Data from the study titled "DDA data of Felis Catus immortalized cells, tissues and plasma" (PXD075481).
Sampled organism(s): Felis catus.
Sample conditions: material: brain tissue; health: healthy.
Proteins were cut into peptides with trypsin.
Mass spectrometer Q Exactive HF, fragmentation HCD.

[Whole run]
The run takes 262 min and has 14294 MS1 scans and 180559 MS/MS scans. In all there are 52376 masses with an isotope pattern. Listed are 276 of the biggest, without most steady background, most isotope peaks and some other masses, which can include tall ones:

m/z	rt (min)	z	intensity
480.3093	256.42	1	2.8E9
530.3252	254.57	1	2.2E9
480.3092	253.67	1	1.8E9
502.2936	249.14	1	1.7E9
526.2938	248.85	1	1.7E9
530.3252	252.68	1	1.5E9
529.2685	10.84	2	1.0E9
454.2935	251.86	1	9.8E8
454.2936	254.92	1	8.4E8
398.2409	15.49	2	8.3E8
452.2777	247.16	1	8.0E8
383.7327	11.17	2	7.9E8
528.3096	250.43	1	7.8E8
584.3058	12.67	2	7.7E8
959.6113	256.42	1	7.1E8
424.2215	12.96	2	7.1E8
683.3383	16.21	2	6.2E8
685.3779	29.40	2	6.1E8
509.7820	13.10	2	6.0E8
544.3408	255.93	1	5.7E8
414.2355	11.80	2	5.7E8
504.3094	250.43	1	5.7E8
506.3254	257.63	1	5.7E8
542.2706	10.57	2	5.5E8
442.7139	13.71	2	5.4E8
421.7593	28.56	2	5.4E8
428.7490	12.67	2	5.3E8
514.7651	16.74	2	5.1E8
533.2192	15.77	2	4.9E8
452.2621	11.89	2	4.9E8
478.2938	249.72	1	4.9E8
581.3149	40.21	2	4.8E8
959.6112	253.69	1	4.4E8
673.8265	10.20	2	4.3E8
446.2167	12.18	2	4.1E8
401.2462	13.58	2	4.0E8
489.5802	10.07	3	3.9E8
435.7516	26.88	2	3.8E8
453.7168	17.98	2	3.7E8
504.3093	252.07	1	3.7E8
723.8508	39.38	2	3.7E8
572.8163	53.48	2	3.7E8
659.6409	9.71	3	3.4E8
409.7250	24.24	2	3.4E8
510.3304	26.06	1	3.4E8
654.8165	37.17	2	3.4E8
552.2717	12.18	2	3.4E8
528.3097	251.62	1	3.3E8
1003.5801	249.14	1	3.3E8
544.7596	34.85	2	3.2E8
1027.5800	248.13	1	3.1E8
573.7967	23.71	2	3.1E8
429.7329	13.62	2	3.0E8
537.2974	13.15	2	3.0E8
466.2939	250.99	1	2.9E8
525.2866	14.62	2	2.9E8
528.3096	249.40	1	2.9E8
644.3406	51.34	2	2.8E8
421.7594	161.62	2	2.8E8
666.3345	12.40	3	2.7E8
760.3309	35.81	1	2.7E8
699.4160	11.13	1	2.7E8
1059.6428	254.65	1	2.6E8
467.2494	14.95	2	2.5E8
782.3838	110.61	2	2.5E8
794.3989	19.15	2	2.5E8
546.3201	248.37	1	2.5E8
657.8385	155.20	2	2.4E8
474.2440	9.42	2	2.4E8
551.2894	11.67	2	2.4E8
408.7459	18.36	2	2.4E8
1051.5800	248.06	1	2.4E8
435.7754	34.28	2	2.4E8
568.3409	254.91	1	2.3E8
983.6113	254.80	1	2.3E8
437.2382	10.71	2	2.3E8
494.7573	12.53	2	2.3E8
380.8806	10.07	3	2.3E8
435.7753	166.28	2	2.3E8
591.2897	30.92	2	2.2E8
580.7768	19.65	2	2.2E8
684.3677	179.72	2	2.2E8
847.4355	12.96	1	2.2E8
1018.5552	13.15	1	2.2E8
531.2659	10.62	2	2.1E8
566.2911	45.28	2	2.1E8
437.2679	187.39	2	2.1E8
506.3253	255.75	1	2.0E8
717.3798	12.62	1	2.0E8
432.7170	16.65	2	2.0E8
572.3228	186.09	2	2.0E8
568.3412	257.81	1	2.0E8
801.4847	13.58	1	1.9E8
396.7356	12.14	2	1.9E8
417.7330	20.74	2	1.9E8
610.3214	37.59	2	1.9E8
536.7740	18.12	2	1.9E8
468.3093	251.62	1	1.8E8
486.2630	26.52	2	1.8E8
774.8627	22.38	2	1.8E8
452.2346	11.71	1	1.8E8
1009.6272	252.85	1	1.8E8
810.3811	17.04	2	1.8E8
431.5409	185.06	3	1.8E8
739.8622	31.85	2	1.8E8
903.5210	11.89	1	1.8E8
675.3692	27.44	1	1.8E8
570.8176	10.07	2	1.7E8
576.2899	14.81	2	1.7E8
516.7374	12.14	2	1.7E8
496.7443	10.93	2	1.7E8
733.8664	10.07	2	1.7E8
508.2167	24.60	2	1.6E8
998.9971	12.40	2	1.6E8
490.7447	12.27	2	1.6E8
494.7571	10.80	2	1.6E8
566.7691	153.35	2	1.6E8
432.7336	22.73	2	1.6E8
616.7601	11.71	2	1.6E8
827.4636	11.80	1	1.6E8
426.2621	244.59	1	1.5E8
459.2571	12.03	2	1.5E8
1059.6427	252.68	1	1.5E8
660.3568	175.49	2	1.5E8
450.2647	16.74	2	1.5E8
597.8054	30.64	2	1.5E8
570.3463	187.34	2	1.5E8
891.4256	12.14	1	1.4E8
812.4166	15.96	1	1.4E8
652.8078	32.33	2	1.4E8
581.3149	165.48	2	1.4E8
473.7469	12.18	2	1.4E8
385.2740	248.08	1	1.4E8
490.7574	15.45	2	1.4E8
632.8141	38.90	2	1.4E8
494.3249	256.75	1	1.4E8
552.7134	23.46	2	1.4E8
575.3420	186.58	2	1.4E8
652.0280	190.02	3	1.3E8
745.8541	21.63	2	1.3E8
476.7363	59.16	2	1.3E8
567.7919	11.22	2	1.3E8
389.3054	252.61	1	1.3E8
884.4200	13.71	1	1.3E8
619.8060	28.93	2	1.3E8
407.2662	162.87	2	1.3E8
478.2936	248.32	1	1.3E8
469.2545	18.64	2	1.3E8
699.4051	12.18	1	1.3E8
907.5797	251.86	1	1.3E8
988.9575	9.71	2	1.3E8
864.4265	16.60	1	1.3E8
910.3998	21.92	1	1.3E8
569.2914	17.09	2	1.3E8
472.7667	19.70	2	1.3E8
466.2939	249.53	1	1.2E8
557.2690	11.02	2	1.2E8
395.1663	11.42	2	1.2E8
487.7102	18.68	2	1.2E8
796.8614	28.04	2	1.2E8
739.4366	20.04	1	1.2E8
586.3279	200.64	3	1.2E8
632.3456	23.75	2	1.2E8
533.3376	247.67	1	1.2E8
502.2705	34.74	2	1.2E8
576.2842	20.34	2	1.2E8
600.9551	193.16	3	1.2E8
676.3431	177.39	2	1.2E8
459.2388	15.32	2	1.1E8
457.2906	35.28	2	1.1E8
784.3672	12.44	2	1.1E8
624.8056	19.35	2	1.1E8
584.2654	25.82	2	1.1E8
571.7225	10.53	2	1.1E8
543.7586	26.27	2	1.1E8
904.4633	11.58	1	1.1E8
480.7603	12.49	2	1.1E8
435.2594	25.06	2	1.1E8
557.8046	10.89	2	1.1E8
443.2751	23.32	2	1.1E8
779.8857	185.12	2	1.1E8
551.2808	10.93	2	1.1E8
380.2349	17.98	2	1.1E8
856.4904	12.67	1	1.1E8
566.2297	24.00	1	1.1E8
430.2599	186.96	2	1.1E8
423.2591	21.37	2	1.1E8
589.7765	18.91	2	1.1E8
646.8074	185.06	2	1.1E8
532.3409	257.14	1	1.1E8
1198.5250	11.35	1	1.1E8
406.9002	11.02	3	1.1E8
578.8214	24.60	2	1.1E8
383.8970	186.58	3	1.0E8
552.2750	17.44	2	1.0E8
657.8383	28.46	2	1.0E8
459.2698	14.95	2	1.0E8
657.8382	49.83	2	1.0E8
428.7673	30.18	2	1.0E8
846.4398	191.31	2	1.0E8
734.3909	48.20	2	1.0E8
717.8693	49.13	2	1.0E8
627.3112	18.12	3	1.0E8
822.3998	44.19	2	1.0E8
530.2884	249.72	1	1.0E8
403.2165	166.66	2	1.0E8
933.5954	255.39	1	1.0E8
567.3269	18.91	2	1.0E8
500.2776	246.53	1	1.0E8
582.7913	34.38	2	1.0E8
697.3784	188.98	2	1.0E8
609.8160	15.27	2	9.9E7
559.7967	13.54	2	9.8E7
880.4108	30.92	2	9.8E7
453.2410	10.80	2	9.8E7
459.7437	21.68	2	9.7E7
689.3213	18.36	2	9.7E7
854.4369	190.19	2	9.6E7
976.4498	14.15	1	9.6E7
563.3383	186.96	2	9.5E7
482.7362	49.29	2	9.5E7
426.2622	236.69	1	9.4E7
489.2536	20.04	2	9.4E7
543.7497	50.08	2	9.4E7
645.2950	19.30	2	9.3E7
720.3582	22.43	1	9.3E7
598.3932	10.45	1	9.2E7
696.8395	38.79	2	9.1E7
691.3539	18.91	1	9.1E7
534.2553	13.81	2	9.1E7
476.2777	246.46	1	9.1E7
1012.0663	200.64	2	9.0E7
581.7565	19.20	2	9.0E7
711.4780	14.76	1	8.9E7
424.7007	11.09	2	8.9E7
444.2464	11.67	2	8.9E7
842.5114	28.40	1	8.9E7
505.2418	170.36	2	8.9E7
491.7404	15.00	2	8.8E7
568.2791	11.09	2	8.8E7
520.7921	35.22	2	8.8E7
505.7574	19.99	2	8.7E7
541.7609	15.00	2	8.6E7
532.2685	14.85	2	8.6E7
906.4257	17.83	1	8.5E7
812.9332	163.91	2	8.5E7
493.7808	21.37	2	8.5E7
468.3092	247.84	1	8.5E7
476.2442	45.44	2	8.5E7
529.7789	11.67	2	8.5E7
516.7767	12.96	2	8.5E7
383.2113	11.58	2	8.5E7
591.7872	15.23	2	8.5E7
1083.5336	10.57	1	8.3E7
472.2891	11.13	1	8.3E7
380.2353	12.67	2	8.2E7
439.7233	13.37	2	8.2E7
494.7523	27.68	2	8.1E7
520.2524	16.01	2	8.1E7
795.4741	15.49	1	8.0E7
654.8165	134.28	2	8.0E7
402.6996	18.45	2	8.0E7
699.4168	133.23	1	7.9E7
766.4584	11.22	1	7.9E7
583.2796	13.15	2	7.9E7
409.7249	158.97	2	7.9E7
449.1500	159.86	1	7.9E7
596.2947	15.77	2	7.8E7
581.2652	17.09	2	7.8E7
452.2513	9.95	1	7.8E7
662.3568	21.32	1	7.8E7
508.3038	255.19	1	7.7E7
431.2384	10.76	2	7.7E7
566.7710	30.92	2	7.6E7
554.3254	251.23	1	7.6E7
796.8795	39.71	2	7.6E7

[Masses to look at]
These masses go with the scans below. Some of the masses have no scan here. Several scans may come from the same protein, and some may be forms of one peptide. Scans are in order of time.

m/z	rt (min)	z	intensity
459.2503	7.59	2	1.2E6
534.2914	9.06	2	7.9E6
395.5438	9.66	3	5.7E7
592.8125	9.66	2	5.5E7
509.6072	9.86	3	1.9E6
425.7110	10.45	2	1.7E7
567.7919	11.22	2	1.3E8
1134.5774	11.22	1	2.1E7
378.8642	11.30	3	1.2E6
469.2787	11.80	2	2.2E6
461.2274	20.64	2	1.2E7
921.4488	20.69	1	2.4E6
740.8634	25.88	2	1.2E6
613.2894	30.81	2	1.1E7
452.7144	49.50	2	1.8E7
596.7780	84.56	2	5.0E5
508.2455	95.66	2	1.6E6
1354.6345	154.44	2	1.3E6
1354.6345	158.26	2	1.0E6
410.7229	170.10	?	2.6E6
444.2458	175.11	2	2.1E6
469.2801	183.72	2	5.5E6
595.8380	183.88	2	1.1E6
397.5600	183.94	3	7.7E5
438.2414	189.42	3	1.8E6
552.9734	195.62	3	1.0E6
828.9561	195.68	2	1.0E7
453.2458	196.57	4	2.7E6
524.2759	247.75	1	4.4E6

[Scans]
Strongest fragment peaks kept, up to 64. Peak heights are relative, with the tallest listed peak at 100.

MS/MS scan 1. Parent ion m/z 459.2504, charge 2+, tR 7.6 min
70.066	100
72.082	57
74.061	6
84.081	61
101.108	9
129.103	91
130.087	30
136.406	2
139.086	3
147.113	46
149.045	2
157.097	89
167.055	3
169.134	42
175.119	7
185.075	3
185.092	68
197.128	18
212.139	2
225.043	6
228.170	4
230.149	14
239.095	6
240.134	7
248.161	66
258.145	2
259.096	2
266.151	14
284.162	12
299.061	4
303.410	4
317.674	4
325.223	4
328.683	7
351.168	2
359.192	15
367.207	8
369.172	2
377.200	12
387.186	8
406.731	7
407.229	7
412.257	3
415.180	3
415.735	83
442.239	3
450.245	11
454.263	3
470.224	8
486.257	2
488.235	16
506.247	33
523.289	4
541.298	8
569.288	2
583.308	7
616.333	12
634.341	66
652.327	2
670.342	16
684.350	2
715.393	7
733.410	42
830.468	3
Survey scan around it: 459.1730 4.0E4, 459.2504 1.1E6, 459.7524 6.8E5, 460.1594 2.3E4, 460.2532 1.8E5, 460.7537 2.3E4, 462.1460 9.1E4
Putative IDs:
* SPVKEETK, probability 0.99
Source protein: IF rod domain-containing protein (NEFH, A0ABI7ZCU4)
Peak labels:
70.066 → imm(P)
129.103 → y1-H2O
157.097 → a2
415.735 → y7^2
185.092 → b2
248.161 → y2
634.341 → y5
84.081 → imm(K-NH3)
72.082 → imm(V)
147.113 → y1
733.410 → y6
169.134 → internal PV-CO
506.247 → y4
130.087 → y1-NH3
197.128 → internal PV
488.235 → y4-H2O
670.342 → b6
359.192 → y3-H2O
266.151 → b3-H2O
230.149 → y2-H2O
284.162 → b3
616.333 → y5-H2O
377.200 → y3
450.245 → parent-H2O^2
101.108 → imm(K)
541.298 → b5
367.207 → y6^2
387.186 → internal KEE
407.229 → y7-H2O^2 13C
583.308 → internal PVKEE
406.731 → y7-H2O^2
240.134 → internal KE-H2O
715.393 → y6-H2O
74.061 → imm(T)
325.223 → internal PVK
228.170 → internal VK
523.289 → b5-H2O
317.674 → y5^2
412.257 → b4
830.468 → y7
454.263 → internal PVKE
486.257 → internal VKEE
258.145 → internal KE
652.327 → b6-H2O

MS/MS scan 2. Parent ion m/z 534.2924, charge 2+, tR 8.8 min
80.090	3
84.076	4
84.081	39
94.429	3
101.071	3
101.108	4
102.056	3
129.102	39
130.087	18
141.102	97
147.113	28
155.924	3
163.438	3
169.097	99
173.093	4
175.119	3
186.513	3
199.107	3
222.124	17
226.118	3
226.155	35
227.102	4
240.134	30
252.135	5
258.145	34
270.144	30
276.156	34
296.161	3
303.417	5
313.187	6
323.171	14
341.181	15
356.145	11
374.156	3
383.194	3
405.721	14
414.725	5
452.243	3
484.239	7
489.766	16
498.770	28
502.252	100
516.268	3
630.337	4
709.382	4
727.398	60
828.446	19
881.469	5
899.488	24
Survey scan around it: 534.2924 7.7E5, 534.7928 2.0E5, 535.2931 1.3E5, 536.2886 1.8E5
Putative IDs:
* APATPKPEEK, probability 0.99
Source protein: IF rod domain-containing protein (NEFH, A0ABI7ZCU4)
Peak labels:
502.252 → y4
169.097 → b2
141.102 → a2
727.398 → y6
84.081 → imm(K-NH3)
129.102 → y1-H2O
226.155 → internal PK
276.156 → y2
258.145 → y2-H2O
240.134 → b3
270.144 → internal PAT
147.113 → y1
498.770 → y9^2
899.488 → y8
828.446 → y7
130.087 → y1-NH3
222.124 → b3-H2O
489.766 → y9-H2O^2
341.181 → b4
405.721 → y7-H2O^2
323.171 → b4-H2O
356.145 → internal PEE
484.239 → y4-H2O
313.187 → a4
881.469 → y8-H2O
414.725 → y7^2
252.135 → internal PAT-H2O
101.108 → imm(K)
173.093 → internal AT
227.102 → internal PE
709.382 → y6-H2O
102.056 → imm(E)
199.107 → internal TP

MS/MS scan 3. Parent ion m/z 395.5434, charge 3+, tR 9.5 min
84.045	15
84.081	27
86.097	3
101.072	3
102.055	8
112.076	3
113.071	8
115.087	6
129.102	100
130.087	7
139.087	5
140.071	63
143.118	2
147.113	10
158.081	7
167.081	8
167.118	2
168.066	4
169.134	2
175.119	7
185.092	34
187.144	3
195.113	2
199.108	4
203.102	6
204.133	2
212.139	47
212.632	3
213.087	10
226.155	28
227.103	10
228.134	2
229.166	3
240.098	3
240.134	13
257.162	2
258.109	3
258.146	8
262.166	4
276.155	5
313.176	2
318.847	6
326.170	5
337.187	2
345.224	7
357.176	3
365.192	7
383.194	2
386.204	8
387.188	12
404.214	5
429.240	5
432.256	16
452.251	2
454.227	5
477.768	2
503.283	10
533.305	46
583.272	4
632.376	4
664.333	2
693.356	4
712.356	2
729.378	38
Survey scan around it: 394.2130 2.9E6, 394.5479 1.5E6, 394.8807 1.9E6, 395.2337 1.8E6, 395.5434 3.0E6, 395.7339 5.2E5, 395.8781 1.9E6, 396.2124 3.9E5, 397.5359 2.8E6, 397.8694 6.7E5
Putative IDs:
* ETPKPEVQEK, probability 0.99
Source protein: IF rod domain-containing protein (NEFH, A0ABI7ZCU4)
Peak labels:
129.102 → y1-H2O
729.378 → y6
84.081 → imm(K-NH3)
84.045 → imm(E-H2O)
387.188 → y3-NH3
213.087 → b2-H2O
503.283 → y4
147.113 → y1
102.055 → a1
258.146 → y2-H2O
386.204 → y3-H2O
130.087 → y1-NH3
365.192 → y6^2
203.102 → a2
318.847 → y8^3
404.214 → y3
326.170 → internal PEV
429.240 → y7^2
276.155 → y2
454.227 → internal PEVQ
583.272 → internal PEVQE
101.072 → imm(Q)
357.176 → internal EVQ
664.333 → b6-H2O
452.251 → internal PKPE
477.768 → y8^2
712.356 → y6-NH3

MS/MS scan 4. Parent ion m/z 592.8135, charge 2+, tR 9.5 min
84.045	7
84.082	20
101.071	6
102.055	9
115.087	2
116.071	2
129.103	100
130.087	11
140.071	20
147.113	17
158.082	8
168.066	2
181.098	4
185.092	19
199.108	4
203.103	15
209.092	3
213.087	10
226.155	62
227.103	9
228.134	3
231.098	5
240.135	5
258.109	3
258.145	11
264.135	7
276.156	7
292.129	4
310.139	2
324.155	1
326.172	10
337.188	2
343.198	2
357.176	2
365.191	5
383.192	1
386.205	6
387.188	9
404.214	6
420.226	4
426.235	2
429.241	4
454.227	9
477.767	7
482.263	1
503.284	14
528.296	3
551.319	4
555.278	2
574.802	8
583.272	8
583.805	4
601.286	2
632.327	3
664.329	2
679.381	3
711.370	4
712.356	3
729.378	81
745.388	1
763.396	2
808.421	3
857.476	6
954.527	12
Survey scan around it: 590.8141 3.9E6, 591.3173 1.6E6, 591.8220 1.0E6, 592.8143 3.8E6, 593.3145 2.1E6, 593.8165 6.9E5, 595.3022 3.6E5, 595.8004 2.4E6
The same neutral mass as scan 3, in a different charge state and at about the same time. Recurring here: that scan's y1, y2, y3, y4, y6, y6^2, y7^2 and y8^2.
Putative IDs:
* ETPKPEVQEK, probability 0.99
Source protein: IF rod domain-containing protein (NEFH, A0ABI7ZCU4)
Peak labels:
129.103 → y1-H2O
729.378 → y6
226.155 → internal PK
84.082 → imm(K-NH3)
147.113 → y1
203.103 → a2
503.284 → y4
954.527 → y8
130.087 → y1-NH3
258.145 → y2-H2O
326.172 → internal PEV
213.087 → b2-H2O
454.227 → internal PEVQ
387.188 → y3-NH3
227.103 → internal PE
102.055 → a1
583.272 → internal PEVQE
477.767 → y8^2
276.156 → y2
84.045 → imm(E-H2O)
404.214 → y3
101.071 → imm(Q)
857.476 → y7
386.205 → y3-H2O
231.098 → b2
365.191 → y6^2
429.241 → y7^2
551.319 → internal PKPEV
711.370 → y6-H2O
199.108 → internal TP
583.805 → parent-H2O^2
181.098 → internal TP-H2O
712.356 → y6-NH3
632.327 → y5
209.092 → internal PE-H2O
679.381 → internal PKPEVQ
228.134 → internal VQ
258.109 → internal QE
528.296 → y9^2
357.176 → internal EVQ
664.329 → b6-H2O
310.139 → b3-H2O
763.396 → b7-H2O

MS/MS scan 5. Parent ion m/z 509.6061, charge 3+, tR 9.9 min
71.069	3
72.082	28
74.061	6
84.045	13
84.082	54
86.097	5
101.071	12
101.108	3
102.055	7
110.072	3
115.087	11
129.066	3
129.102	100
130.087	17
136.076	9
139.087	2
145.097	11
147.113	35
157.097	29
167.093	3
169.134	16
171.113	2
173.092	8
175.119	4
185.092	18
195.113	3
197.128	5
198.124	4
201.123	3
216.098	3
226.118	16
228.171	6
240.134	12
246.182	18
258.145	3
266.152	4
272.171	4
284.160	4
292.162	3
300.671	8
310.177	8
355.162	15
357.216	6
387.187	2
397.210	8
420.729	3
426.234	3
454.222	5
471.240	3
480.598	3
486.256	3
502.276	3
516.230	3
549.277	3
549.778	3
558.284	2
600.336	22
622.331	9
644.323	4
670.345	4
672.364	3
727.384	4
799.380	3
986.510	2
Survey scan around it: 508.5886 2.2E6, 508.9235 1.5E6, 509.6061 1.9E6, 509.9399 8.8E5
Putative IDs:
* SPVKEEEKPQEVK, probability 0.99
Source protein: IF rod domain-containing protein (NEFH, A0ABI7ZCU4)
Peak labels:
129.102 → y1-H2O
84.082 → imm(K-NH3)
147.113 → y1
157.097 → a2
72.082 → imm(V)
600.336 → y5
185.092 → b2
246.182 → y2
130.087 → y1-NH3
355.162 → internal PQE
84.045 → imm(E-H2O)
101.071 → imm(Q)
622.331 → y10^2
300.671 → y5^2
102.055 → imm(E)
74.061 → y1^2
228.171 → y2-H2O
357.216 → y3-H2O
266.152 → b3-H2O
284.160 → b3
670.345 → b6
486.256 → y4-NH3
480.598 → y12^3
101.108 → imm(K)
549.778 → y9-H2O^2 13C
516.230 → internal KEEE
420.729 → y7-NH3^2
292.162 → y5-NH3^2
549.277 → y9-H2O^2
799.380 → b7
387.187 → internal KEE
558.284 → y9^2
986.510 → y8

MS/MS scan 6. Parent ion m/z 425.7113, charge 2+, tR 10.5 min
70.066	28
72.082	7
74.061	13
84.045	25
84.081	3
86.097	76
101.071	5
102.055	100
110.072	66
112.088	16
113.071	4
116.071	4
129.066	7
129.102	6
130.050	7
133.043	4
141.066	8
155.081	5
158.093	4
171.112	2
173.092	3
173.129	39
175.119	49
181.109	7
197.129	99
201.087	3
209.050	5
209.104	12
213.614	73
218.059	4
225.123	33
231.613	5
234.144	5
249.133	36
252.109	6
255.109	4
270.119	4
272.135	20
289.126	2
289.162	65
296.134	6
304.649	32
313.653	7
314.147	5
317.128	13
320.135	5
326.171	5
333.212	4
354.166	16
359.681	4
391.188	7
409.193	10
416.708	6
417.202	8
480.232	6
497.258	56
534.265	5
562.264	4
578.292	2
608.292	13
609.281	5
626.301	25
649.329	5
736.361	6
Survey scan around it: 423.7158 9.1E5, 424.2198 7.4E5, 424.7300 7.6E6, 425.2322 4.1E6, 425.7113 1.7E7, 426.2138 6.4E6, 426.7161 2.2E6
Putative IDs:
* (pyro)-QLEAHNR, probability 0.95
Source protein: IF rod domain-containing protein (NEFH, A0ABI7ZCU4)
Peak labels:
102.055 → imm(E)
197.129 → a2
86.097 → imm(L/I)
110.072 → imm(H)
289.162 → y2
497.258 → y4
175.119 → y1
249.133 → y4^2
225.123 → b2
304.649 → y5-H2O^2
84.045 → a1
626.301 → y5
272.135 → y2-NH3
112.088 → imm(R-NH3)
354.166 → b3
608.292 → y5-H2O
209.104 → internal AH
409.193 → y3-NH3
417.202 → parent-NH3^2
313.653 → y5^2
181.109 → internal AH-CO
480.232 → y4-NH3
252.109 → internal HN
416.708 → parent-H2O^2
101.071 → imm(Q)
534.265 → a5
326.171 → a3
158.093 → y1-NH3
562.264 → b5
201.087 → internal EA
173.092 → internal EA-CO

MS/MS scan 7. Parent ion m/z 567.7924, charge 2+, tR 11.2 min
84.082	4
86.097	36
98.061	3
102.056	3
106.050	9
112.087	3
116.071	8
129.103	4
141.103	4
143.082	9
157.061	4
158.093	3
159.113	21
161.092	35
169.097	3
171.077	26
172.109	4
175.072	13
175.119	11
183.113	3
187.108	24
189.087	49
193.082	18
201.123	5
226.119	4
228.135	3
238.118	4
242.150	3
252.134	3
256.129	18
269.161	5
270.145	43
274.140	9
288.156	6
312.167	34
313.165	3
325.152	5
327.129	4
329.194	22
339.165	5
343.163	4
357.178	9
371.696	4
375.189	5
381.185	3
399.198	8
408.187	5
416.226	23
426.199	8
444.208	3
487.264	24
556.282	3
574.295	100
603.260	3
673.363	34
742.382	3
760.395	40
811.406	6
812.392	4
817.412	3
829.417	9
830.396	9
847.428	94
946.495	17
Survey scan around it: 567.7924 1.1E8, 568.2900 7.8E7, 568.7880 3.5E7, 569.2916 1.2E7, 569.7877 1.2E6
Putative IDs:
* TSVSSVSASPGR, probability 0.99
Source protein: IF rod domain-containing protein (NEFH, A0ABI7ZCU4)
Peak labels:
574.295 → y6
847.428 → y9
189.087 → b2
270.145 → b3-H2O
760.395 → y8
161.092 → a2
673.363 → y7
312.167 → y3-NH3
171.077 → b2-H2O
187.108 → internal SV
487.264 → y5
416.226 → y4
329.194 → y3
159.113 → internal SV-CO
256.129 → internal ASP
946.495 → y10
175.072 → internal SS
175.119 → y1
274.140 → internal SVS
829.417 → y9-H2O
357.178 → b4-H2O
830.396 → y9-NH3
399.198 → y4-NH3
288.156 → b3
375.189 → b4
157.061 → internal SS-H2O
371.696 → y8-H2O^2
238.118 → internal ASP-H2O
343.163 → internal SASP
112.087 → imm(R-NH3)
742.382 → y8-H2O
169.097 → internal SV-H2O
444.208 → b5-H2O
158.093 → y1-NH3
556.282 → y6-H2O

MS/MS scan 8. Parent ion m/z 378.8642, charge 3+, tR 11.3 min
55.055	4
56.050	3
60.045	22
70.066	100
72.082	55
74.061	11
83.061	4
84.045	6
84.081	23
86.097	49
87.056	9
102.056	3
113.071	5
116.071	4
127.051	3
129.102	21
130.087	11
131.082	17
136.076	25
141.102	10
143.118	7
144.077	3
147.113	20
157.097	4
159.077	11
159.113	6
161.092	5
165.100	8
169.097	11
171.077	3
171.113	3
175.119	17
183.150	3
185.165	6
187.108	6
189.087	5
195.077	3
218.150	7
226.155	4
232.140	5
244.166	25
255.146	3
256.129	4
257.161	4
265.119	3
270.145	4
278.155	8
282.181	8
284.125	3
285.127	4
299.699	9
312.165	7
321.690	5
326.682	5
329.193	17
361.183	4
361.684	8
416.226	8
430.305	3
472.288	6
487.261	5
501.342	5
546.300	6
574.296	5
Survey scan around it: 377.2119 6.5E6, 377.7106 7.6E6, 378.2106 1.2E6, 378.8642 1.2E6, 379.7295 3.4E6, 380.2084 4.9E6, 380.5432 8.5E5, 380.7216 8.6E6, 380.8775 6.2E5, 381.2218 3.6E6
The same neutral mass as scan 7, in a different charge state and at about the same time. Shared peaks include scan 7's b2, y1, y3, y4, y5 and y6.
Putative IDs:
* TSVSSVSASPGR, probability 0.99
Source protein: IF rod domain-containing protein (NEFH, A0ABI7ZCU4)
Peak labels:
70.066 → imm(P)
72.082 → imm(V)
60.045 → imm(S)
329.193 → y3
175.119 → y1
74.061 → a1
165.100 → y3^2
416.226 → y4
312.165 → y3-NH3
189.087 → b2
487.261 → y5
161.092 → a2
574.296 → y6
232.140 → y2
270.145 → b3-H2O
256.129 → internal ASP
171.077 → b2-H2O

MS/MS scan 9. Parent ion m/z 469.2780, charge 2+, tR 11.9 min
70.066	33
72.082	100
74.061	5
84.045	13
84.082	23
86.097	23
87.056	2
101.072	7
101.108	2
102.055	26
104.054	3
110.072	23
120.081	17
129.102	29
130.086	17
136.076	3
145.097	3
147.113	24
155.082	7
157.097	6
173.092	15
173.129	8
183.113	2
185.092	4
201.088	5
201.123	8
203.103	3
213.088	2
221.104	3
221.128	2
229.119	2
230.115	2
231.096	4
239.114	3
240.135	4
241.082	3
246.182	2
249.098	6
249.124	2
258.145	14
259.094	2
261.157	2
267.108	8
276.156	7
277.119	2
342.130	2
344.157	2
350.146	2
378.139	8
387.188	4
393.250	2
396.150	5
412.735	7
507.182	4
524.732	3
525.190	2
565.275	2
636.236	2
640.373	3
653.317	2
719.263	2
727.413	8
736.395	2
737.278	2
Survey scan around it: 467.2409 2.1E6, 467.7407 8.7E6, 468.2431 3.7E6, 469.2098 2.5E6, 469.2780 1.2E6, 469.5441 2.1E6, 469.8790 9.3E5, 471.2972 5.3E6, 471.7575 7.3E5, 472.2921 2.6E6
Putative IDs:
* IPSAATHIK, probability 0.99
Source protein: IF rod domain-containing protein (NEFH, A0ABI7ZCU4)
Peak labels:
70.066 → imm(P)
129.102 → y1-H2O
147.113 → y1
86.097 → imm(L/I)
84.082 → imm(K-NH3)
110.072 → imm(H)
130.086 → y1-NH3
727.413 → y7
412.735 → y8^2
74.061 → imm(T)
640.373 → y6
565.275 → internal PSAATH
230.115 → internal SAA
101.108 → imm(K)

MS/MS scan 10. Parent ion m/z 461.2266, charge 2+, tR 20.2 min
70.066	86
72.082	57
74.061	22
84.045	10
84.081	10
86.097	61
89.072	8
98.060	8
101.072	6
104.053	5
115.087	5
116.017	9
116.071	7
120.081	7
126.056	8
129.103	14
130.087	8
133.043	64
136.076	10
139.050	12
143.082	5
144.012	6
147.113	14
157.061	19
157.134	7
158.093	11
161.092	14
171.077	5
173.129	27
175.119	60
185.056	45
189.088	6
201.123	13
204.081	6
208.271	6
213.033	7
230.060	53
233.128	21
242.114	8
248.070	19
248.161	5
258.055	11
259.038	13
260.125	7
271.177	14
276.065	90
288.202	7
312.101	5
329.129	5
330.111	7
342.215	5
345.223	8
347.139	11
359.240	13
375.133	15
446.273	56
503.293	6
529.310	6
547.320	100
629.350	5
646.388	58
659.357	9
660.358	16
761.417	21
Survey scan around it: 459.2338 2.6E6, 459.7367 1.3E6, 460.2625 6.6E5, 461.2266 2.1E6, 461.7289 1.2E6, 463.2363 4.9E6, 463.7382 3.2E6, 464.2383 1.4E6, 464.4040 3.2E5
Putative IDs:
* C(cam)DVTSALR, probability 0.99
Source protein: IF rod domain-containing protein (NEFH, A0ABI7ZCU4)
Peak labels:
547.320 → y5
276.065 → b2
133.043 → a1
86.097 → imm(L/I)
175.119 → y1
646.388 → y6
72.082 → imm(V)
446.273 → y4
173.129 → internal VT-CO
74.061 → imm(T)
761.417 → y7
248.070 → a2
375.133 → b3
271.177 → y2-NH3
161.092 → internal TS-CO
201.123 → internal VT
359.240 → y3
347.139 → a3
158.093 → y1-NH3
258.055 → b2-H2O
242.114 → internal TSA-H2O
288.202 → y2
260.125 → internal TSA
189.088 → internal TS
529.310 → y5-H2O
171.077 → internal TS-H2O
342.215 → y3-NH3

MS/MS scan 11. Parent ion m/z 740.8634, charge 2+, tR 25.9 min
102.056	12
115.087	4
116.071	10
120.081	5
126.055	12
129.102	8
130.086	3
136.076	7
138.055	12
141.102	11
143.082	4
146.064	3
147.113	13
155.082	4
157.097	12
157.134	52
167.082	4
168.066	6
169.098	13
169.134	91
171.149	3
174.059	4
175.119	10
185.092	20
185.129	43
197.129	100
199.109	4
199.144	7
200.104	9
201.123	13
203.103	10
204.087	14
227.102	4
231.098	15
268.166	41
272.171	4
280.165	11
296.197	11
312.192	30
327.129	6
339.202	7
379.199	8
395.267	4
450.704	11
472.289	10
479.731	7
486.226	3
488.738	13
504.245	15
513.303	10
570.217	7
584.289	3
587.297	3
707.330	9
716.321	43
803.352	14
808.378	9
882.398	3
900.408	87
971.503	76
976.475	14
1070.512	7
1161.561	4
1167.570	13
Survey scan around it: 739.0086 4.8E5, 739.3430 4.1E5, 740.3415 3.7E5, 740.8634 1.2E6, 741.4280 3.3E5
Putative IDs:
* ALEPVAPSPDNAGDK, probability 0.99
Source protein: Tensin 3 (TNS3, A0ABI7X8N7)
Peak labels:
900.408 → y9
157.134 → a2
185.129 → b2
716.321 → y7
268.166 → internal PVA
504.245 → y5
803.352 → y8
147.113 → y1
1167.570 → y12
102.056 → imm(E)
450.704 → y9^2
129.102 → y1-H2O
1070.512 → y11
570.217 → internal PDNAGD
327.129 → internal PDN
584.289 → y12^2
130.086 → y1-NH3
486.226 → y10^2
882.398 → y9-H2O

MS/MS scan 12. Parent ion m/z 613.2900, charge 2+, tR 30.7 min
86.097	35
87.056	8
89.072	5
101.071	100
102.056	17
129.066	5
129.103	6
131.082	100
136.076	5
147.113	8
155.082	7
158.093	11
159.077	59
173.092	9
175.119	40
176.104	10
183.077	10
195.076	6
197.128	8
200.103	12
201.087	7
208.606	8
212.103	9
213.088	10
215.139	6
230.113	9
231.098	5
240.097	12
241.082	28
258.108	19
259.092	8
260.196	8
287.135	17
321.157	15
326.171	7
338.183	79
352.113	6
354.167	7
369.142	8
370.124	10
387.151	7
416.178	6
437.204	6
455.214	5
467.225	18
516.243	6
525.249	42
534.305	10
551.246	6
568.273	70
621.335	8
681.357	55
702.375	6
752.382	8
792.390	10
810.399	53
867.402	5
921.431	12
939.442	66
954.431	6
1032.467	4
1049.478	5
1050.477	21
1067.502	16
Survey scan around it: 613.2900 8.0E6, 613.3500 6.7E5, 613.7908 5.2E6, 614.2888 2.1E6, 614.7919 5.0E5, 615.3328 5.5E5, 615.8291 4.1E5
Putative IDs:
* SAQEEITEYR, probability 0.99
Source protein: IF rod domain-containing protein (NEFH, A0ABI7ZCU4)
Peak labels:
101.071 → imm(Q)
131.082 → a2
338.183 → y2
568.273 → y4
939.442 → y7
159.077 → b2
681.357 → y5
810.399 → y6
525.249 → y8-H2O^2
175.119 → y1
86.097 → imm(L/I)
241.082 → internal EE-H2O
1050.477 → y8-NH3
258.108 → internal QE
467.225 → y3
102.056 → imm(E)
287.135 → b3
1067.502 → y8
321.157 → y2-NH3
200.103 → internal AQ
240.097 → internal QE-H2O
921.431 → y7-H2O
158.093 → y1-NH3
792.390 → y6-H2O
213.088 → internal TE-H2O
230.113 → internal QE-CO
369.142 → internal QEE-H2O
197.128 → internal IT-H2O
259.092 → internal EE
387.151 → internal QEE
215.139 → internal IT
551.246 → y4-NH3
416.178 → b4
231.098 → internal TE
136.076 → imm(Y)

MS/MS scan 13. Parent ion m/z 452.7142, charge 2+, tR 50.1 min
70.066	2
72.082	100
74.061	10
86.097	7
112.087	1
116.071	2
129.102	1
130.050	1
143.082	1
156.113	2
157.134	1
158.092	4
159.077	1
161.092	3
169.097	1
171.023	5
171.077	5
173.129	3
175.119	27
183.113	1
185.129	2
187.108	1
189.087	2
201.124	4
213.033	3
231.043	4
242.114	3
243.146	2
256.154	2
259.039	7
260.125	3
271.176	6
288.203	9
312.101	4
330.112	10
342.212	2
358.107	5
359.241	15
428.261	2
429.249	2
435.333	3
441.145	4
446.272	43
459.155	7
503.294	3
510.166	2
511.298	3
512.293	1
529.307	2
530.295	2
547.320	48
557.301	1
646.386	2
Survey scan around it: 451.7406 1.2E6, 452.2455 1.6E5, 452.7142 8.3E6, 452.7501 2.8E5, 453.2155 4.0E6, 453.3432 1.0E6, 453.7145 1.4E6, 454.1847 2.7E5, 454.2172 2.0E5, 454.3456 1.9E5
Against scan 10, this peptide measures about 17.02 Da lighter. The peaks in common include that scan's y1, y2, y3, y4, y5 and y6. Shifted by that mass: scan 10's b2 to 259.039, b3 to 358.107.
Putative IDs:
* C(pyrocam)DVTSALR, probability 0.75
* something unlisted, probability 0.25
Source protein: IF rod domain-containing protein (NEFH, A0ABI7ZCU4), if the peptide is right
Peak labels:
72.082 → imm(V)
547.320 → y5
446.272 → y4
175.119 → y1
359.241 → y3
330.112 → a3
74.061 → imm(T)
288.203 → y2
459.155 → b4
259.039 → b2
86.097 → imm(L/I)
271.176 → y2-NH3
171.077 → internal TS-H2O
358.107 → b3
201.124 → internal VT
231.043 → a2
441.145 → b4-H2O
158.092 → y1-NH3
242.114 → internal TSA-H2O
161.092 → internal TS-CO
173.129 → internal VT-CO
260.125 → internal TSA
189.087 → internal TS
529.307 → y5-H2O
342.212 → y3-NH3
646.386 → y6
185.129 → internal AL
530.295 → y5-NH3
429.249 → y4-NH3
428.261 → y4-H2O
159.077 → internal SA
112.087 → imm(R-NH3)
157.134 → internal AL-CO
183.113 → internal VT-H2O

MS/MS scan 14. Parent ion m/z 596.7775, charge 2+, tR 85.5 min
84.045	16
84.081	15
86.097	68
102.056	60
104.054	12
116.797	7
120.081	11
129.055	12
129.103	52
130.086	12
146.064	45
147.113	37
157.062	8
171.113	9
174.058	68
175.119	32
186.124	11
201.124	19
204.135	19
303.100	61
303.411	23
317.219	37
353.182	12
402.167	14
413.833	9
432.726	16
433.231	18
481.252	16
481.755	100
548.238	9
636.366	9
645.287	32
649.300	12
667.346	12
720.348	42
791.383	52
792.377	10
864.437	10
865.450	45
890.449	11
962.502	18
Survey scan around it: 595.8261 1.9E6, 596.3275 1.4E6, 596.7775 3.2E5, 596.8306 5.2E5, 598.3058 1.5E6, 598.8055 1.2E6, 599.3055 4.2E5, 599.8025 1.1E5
Putative IDs:
* (ac)-MEVAANC(cam)SLR, probability 0.99
Source protein: NudC domain-containing protein 1 (NUDCD1, A0ABI7WGE9)
Peak labels:
86.097 → imm(L/I)
174.058 → b1
303.100 → b2
102.056 → imm(E)
791.383 → y7
146.064 → a1
720.348 → y6
175.119 → y1
84.045 → imm(E-H2O)
402.167 → b3
649.300 → y5
104.054 → imm(M)
890.449 → y8

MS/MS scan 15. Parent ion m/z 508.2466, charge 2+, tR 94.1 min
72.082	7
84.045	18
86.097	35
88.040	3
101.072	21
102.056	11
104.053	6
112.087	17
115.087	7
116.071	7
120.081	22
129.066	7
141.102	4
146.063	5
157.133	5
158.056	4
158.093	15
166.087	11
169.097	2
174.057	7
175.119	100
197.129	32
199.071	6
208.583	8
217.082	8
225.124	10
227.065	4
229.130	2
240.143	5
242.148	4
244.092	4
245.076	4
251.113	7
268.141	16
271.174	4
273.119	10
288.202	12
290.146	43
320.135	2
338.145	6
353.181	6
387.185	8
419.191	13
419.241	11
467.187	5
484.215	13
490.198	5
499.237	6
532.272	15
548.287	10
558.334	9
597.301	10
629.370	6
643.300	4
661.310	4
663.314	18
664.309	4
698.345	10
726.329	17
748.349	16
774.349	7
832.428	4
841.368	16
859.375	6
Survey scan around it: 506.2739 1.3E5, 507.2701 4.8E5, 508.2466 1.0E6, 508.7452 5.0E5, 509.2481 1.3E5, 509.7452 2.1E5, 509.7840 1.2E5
Putative IDs:
* (pyro)-QRSELEDR, probability 0.99
Source protein: IF rod domain-containing protein (NEFH, A0ABI7ZCU4)
Peak labels:
175.119 → y1
290.146 → y2
86.097 → imm(L/I)
101.072 → imm(Q)
84.045 → a1
112.087 → imm(R-NH3)
268.141 → b2
748.349 → y6
841.368 → b7
532.272 → y4
158.093 → y1-NH3
484.215 → b4
419.191 → y3
102.056 → imm(E)
597.301 → b5
273.119 → y2-NH3
217.082 → internal SE
251.113 → b2-NH3
199.071 → internal SE-H2O
338.145 → b3-NH3
499.237 → parent-H2O^2
240.143 → a2
467.187 → b4-NH3
661.310 → y5
227.065 → internal ED-H2O
245.076 → internal ED
643.300 → y5-H2O
88.040 → imm(D)

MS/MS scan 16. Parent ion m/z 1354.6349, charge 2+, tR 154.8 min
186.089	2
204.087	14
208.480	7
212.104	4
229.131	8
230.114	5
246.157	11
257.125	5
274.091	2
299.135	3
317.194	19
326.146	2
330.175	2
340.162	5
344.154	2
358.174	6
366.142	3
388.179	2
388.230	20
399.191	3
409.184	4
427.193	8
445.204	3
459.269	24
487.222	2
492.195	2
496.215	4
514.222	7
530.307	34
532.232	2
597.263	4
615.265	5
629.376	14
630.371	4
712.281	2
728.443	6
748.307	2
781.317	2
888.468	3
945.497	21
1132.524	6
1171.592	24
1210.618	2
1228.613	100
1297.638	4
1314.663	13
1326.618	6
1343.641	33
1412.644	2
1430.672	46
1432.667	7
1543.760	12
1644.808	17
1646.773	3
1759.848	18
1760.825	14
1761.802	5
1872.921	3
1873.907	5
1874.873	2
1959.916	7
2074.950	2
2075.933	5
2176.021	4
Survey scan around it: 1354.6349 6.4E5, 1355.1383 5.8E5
Putative IDs:
* GAGATSSTDSLDTLSN(deam)GPEGC(cam)VVAAAAAR isolated at M+1, probability 0.90
Source protein: IF rod domain-containing protein (NEFH, A0ABI7ZCU4)
Peak labels:
1228.613 → y13
1430.672 → y15
530.307 → y6
1343.641 → y14
459.269 → y5
1171.592 → y12
945.497 → y10
388.230 → y4
317.194 → y3
1759.848 → y18
1644.808 → y17
629.376 → y7
1543.760 → y16
246.157 → y2
229.131 → y2-NH3
427.193 → b6-H2O
514.222 → b7-H2O
728.443 → y8
1326.618 → y14-NH3
358.174 → b5
257.125 → b4
230.114 → internal GAT
340.162 → b5-H2O
2176.021 → y22
212.104 → internal GAT-H2O
888.468 → y9
445.204 → b6
1872.921 → y19
186.089 → b3
748.307 → b9
1210.618 → y13-H2O
2074.950 → y21
532.232 → b7

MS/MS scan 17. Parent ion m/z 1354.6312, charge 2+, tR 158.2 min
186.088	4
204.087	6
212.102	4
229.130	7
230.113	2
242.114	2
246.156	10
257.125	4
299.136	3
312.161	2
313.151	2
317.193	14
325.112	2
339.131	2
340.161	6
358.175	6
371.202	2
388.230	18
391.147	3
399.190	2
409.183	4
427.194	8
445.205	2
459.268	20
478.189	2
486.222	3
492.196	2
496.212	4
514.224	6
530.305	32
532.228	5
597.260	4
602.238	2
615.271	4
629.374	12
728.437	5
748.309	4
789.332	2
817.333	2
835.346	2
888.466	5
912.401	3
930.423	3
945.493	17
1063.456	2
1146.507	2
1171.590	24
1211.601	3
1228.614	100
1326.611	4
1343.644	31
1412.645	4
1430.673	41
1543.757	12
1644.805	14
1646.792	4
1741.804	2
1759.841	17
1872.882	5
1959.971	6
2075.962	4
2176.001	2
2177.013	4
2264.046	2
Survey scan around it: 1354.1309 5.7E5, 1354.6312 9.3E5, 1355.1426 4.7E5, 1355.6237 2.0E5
Putative IDs:
* GAGATSSTDSLDTLSN(deam)GPEGC(cam)VVAAAAAR isolated at M+1, probability 0.90
Source protein: IF rod domain-containing protein (NEFH, A0ABI7ZCU4)
Peak labels:
1228.614 → y13
1430.673 → y15
530.305 → y6
1343.644 → y14
1171.590 → y12
459.268 → y5
388.230 → y4
1759.841 → y18
945.493 → y10
317.193 → y3
1644.805 → y17
629.374 → y7
1543.757 → y16
246.156 → y2
427.194 → b6-H2O
229.130 → y2-NH3
340.161 → b5-H2O
358.175 → b5
514.224 → b7-H2O
728.437 → y8
888.466 → y9
748.309 → b9
186.088 → b3
1326.611 → y14-NH3
212.102 → internal GAT-H2O
257.125 → b4
2177.013 → y22 13C
615.271 → b8-H2O
391.147 → internal SSTD
930.423 → b11-H2O
230.113 → internal GAT
445.205 → b6
1741.804 → y18-H2O
817.333 → b10-H2O
1063.456 → b12
835.346 → b10
371.202 → y4-NH3
2176.001 → y22

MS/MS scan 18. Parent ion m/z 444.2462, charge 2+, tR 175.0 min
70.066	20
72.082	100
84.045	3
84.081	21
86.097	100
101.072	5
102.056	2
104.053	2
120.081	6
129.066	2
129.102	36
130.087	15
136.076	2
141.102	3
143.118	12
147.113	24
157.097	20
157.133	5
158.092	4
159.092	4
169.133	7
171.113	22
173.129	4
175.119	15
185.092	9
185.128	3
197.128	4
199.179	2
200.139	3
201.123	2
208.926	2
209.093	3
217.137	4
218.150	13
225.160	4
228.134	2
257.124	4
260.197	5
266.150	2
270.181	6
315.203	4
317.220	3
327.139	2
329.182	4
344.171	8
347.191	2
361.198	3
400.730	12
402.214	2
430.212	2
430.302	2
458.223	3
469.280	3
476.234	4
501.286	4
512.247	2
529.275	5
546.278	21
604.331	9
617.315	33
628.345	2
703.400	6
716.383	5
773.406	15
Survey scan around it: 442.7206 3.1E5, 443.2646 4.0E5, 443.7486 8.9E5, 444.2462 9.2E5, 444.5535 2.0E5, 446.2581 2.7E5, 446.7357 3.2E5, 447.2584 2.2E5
Putative IDs:
* SPVKEEAK, probability 0.99
Source protein: IF rod domain-containing protein (NEFH, A0ABI7ZCU4)
Peak labels:
72.082 → imm(V)
129.102 → y1-H2O
147.113 → y1
84.081 → imm(K-NH3)
70.066 → imm(P)
157.097 → a2
130.087 → y1-NH3
218.150 → y2
400.730 → y7^2
185.092 → b2
604.331 → y5
703.400 → y6
476.234 → y4
329.182 → y3-H2O
84.045 → imm(E-H2O)
458.223 → y4-H2O
200.139 → y2-H2O
102.056 → imm(E)
347.191 → y3
201.123 → y2-NH3
266.150 → b3-H2O

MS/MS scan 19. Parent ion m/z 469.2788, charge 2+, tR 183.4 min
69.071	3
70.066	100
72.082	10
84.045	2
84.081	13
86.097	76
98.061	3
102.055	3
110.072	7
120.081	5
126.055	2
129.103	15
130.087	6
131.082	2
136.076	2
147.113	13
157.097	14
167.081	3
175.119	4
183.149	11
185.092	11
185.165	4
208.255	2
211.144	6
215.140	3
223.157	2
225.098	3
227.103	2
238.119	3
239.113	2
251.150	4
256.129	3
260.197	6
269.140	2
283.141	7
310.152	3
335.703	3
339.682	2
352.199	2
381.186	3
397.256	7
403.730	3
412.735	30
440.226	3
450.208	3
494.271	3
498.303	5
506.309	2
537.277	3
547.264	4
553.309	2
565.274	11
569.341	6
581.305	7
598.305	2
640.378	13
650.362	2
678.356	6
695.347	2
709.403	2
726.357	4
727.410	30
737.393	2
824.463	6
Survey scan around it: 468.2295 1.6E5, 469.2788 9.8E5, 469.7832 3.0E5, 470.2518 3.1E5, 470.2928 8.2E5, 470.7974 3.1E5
The same precursor as scan 9, but 172 min later. Shared peaks include that scan's y1, y6, y7 and y8^2.
Putative IDs:
* IPSAATHIK, probability 0.99
Source protein: IF rod domain-containing protein (NEFH, A0ABI7ZCU4)
Peak labels:
70.066 → imm(P)
86.097 → imm(L/I)
727.410 → y7
412.735 → y8^2
129.103 → y1-H2O
157.097 → internal PS-CO
84.081 → imm(K-NH3)
147.113 → y1
640.378 → y6
185.092 → internal PS
565.274 → internal PSAATH
183.149 → a2
110.072 → imm(H)
397.256 → y3
130.087 → y1-NH3
569.341 → y5
824.463 → y8
211.144 → b2
260.197 → y2
678.356 → b7
498.303 → y4
251.150 → internal HI
238.119 → internal PSA-H2O
403.730 → y8-H2O^2
256.129 → internal PSA
381.186 → internal AATH
167.081 → internal PS-H2O
310.152 → internal ATH
709.403 → y7-H2O
352.199 → internal THI
239.113 → internal TH
223.157 → internal HI-CO
339.682 → b7^2
650.362 → a7

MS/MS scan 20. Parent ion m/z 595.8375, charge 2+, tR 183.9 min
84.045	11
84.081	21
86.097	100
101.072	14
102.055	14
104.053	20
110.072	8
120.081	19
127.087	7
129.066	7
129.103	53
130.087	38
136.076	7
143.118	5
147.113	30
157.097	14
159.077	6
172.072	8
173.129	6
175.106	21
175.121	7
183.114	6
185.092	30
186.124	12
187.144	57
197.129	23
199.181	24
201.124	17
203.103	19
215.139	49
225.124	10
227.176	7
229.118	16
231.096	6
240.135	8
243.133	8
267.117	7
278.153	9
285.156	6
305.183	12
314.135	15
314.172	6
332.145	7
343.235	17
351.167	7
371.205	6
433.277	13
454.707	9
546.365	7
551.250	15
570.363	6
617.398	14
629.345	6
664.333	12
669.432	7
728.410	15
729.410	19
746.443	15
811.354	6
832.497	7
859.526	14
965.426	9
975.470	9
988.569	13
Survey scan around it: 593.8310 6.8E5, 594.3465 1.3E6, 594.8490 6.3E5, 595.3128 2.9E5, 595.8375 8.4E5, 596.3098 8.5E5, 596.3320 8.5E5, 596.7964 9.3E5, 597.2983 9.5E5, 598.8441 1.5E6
Putative IDs:
* TTELEALKGTK, probability 0.99
Source protein: IF rod domain-containing protein (NEFH, A0ABI7ZCU4)
Peak labels:
86.097 → imm(L/I)
129.103 → y1-H2O
130.087 → y1-NH3
185.092 → b2-H2O
147.113 → y1
84.081 → imm(K-NH3)
175.106 → a2
203.103 → b2
729.410 → y7-NH3
314.135 → b3-H2O
746.443 → y7
617.398 → y6
102.055 → imm(E)
859.526 → y8
433.277 → y4
988.569 → y9
305.183 → y3
84.045 → imm(E-H2O)
332.145 → b3
546.365 → y5
314.172 → internal LEA

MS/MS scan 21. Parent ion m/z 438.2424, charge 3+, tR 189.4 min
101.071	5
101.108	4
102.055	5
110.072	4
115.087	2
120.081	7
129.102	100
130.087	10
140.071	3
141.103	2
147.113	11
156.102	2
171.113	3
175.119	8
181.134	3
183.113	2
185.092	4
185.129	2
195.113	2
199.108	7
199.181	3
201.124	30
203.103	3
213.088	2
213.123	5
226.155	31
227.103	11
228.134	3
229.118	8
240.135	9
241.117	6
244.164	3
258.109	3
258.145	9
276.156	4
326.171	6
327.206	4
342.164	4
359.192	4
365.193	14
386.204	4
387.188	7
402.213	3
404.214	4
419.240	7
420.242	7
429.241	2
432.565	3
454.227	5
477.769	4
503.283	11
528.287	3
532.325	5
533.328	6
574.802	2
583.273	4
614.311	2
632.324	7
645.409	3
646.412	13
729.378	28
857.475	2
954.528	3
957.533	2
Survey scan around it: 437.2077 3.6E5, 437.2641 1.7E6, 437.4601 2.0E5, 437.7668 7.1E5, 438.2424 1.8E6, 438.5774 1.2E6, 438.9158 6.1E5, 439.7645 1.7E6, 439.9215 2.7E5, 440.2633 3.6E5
Against scan 4, the neutral mass is about 128.09 Da heavier. The peaks in common include that scan's y5, y6, y6^2, y7, y7^2, y8, y8^2 and y9^2. Shifted by that mass: scan 4's b2 to 359.192 (b3 here).
Putative IDs:
* KETPKPEVQEK, probability 0.99
Source protein: IF rod domain-containing protein (NEFH, A0ABI7ZCU4)
Peak labels:
129.102 → y1-H2O
729.378 → y6
365.193 → y6^2
147.113 → y1
503.283 → y4
130.087 → y1-NH3
258.145 → b2
240.135 → b2-H2O
632.324 → y5
387.188 → y3-NH3
241.117 → b2-NH3
326.171 → internal PEV
454.227 → internal PEVQ
102.055 → imm(E)
101.071 → imm(Q)
342.164 → b3-NH3
276.156 → y2
386.204 → y3-H2O
404.214 → y3
359.192 → b3
583.273 → internal PEVQE
101.108 → a1
477.769 → y8^2
432.565 → parent-NH3^3
528.287 → y9^2
954.528 → y8
574.802 → b10-H2O^2
857.475 → y7
614.311 → y5-H2O
429.241 → y7^2

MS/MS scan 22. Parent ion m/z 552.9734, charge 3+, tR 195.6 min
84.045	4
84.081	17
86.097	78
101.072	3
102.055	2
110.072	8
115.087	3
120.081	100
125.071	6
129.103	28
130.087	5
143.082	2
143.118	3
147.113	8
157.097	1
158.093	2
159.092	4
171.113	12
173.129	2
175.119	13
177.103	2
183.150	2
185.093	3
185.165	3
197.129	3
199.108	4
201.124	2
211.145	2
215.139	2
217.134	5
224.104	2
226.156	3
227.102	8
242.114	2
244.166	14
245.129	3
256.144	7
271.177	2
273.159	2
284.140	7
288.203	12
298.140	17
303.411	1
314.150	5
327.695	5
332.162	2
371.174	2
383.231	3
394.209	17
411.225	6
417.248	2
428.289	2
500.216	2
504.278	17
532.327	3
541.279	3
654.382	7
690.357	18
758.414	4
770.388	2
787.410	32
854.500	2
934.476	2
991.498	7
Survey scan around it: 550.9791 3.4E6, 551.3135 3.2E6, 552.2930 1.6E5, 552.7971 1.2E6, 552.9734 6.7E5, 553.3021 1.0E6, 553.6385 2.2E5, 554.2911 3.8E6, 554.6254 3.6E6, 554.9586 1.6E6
Putative IDs:
* IGFGPSPFSLPEALPK, probability 0.90
Source protein: IF rod domain-containing protein (NEFH, A0ABI7ZCU4)
Peak labels:
120.081 → imm(F)
86.097 → imm(L/I)
129.103 → y1-H2O
298.140 → internal PEA
84.081 → imm(K-NH3)
244.166 → y2
171.113 → b2
147.113 → y1
227.102 → internal PE
654.382 → y6
411.225 → internal LPEA
217.134 → internal PF-CO
130.087 → y1-NH3
314.150 → internal SPF-H2O
327.695 → y6^2
84.045 → imm(E-H2O)
199.108 → internal PE-CO
143.118 → a2
185.093 → internal PS
226.156 → y2-H2O
245.129 → internal PF
541.279 → b6-H2O
183.150 → internal LP-CO
102.055 → imm(E)
173.129 → internal SL-CO
211.145 → internal LP
332.162 → internal SPF
428.289 → y4
854.500 → y8
242.114 → internal GPS
224.104 → internal GPS-H2O
201.124 → internal SL
157.097 → internal PS-CO

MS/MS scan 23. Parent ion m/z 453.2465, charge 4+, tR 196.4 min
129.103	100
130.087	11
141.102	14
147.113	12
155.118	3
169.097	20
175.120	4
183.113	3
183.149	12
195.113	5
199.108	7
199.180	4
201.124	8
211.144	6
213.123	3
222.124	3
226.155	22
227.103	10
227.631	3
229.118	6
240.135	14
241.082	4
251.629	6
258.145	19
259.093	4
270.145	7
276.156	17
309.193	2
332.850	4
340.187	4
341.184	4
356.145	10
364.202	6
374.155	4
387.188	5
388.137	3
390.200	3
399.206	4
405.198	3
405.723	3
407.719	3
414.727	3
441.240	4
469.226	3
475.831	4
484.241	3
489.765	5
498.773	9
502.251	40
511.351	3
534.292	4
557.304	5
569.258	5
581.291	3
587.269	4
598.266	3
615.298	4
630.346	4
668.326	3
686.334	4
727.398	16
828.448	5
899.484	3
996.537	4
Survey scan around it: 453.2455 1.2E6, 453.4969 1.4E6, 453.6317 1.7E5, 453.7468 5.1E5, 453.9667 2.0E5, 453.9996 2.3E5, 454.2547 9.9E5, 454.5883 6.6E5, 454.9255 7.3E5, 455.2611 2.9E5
Relative to scan 2, this peptide measures about 742.39 Da heavier. Recurring here: scan 2's y1, y2, y4, y6, y7, y7^2, y8 and y9^2.
Putative IDs:
* KVEEEKAPATPKPEEK, probability 0.99
Source protein: IF rod domain-containing protein (NEFH, A0ABI7ZCU4)
Peak labels:
129.103 → y1-H2O
502.251 → y4
226.155 → internal PK
169.097 → internal AP
258.145 → y2-H2O
276.156 → y2
727.398 → y6
141.102 → internal AP-CO
240.135 → internal APA
147.113 → y1
130.087 → y1-NH3
227.103 → internal PE
356.145 → internal PEE
498.773 → y9^2
201.124 → internal VE-CO
270.145 → internal PAT
199.108 → internal TP
229.118 → internal VE
251.629 → y4^2
211.144 → b2-NH3
364.202 → y6^2
387.188 → y3-H2O
489.765 → y9-H2O^2
828.448 → y7
615.298 → b5
259.093 → internal EE
332.850 → y9^3
399.206 → b7-NH3^2
630.346 → y5
996.537 → y9
441.240 → y8-H2O^2
340.187 → b3-NH3
241.082 → internal EE-H2O
341.184 → internal APAT
534.292 → y10^2
598.266 → b5-NH3
405.198 → y3
899.484 → y8
469.226 → b4-NH3
414.727 → y7^2
405.723 → y7-H2O^2
484.241 → y4-H2O
388.137 → internal EEE
407.719 → b7^2
581.291 → internal PKPEE

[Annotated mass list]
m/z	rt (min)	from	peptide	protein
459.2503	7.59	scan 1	SPVKEETK	NEFH
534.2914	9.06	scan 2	APATPKPEEK	NEFH
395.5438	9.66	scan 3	ETPKPEVQEK	NEFH
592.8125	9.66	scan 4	ETPKPEVQEK	NEFH
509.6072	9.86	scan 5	SPVKEEEKPQEVK	NEFH
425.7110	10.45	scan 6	(pyro)-QLEAHNR	NEFH
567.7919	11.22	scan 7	TSVSSVSASPGR	NEFH
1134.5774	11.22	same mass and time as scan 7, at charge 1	TSVSSVSASPGR	NEFH
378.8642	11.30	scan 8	TSVSSVSASPGR	NEFH
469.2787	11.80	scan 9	IPSAATHIK	NEFH
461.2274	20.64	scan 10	C(cam)DVTSALR	NEFH
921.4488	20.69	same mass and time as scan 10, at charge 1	C(cam)DVTSALR	NEFH
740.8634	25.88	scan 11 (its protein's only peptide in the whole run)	ALEPVAPSPDNAGDK	TNS3 (rests on one peptide)
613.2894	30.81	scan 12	SAQEEITEYR	NEFH
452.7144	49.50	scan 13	C(pyrocam)DVTSALR (uncertain)	NEFH, if the peptide is right
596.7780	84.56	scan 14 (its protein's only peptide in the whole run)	(ac)-MEVAANC(cam)SLR	NUDCD1 (rests on one peptide)
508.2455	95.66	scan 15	(pyro)-QRSELEDR	NEFH
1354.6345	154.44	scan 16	GAGATSSTDSLDTLSN(deam)GPEGC(cam)VVAAAAAR isolated at M+1	NEFH
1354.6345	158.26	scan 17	GAGATSSTDSLDTLSN(deam)GPEGC(cam)VVAAAAAR isolated at M+1	NEFH
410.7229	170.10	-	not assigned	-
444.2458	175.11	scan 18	SPVKEEAK	NEFH
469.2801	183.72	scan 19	IPSAATHIK	NEFH
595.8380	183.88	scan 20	TTELEALKGTK	NEFH
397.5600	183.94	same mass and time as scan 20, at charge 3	TTELEALKGTK	NEFH
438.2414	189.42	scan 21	KETPKPEVQEK	NEFH
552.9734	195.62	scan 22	IGFGPSPFSLPEALPK	NEFH
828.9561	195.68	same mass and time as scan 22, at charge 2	IGFGPSPFSLPEALPK	NEFH
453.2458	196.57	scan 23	KVEEEKAPATPKPEEK	NEFH
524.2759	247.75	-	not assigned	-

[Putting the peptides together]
- Scans 1, 2, 3, 4, 5, 6, 7, 8, 9, 10, 12, 15, 16, 17, 18, 19, 20, 21, 22 and 23: 16 peptides of IF rod domain-containing protein (NEFH, A0ABI7ZCU4). These scans cover residues 50-61, 64-92, 114-120, 262-269, 310-319, 326-336, 342-349, 410-434, 516-523, 876-883, 897-909, 916-931 and 942-952 of its 1098 residues. Scan 13 may belong here too.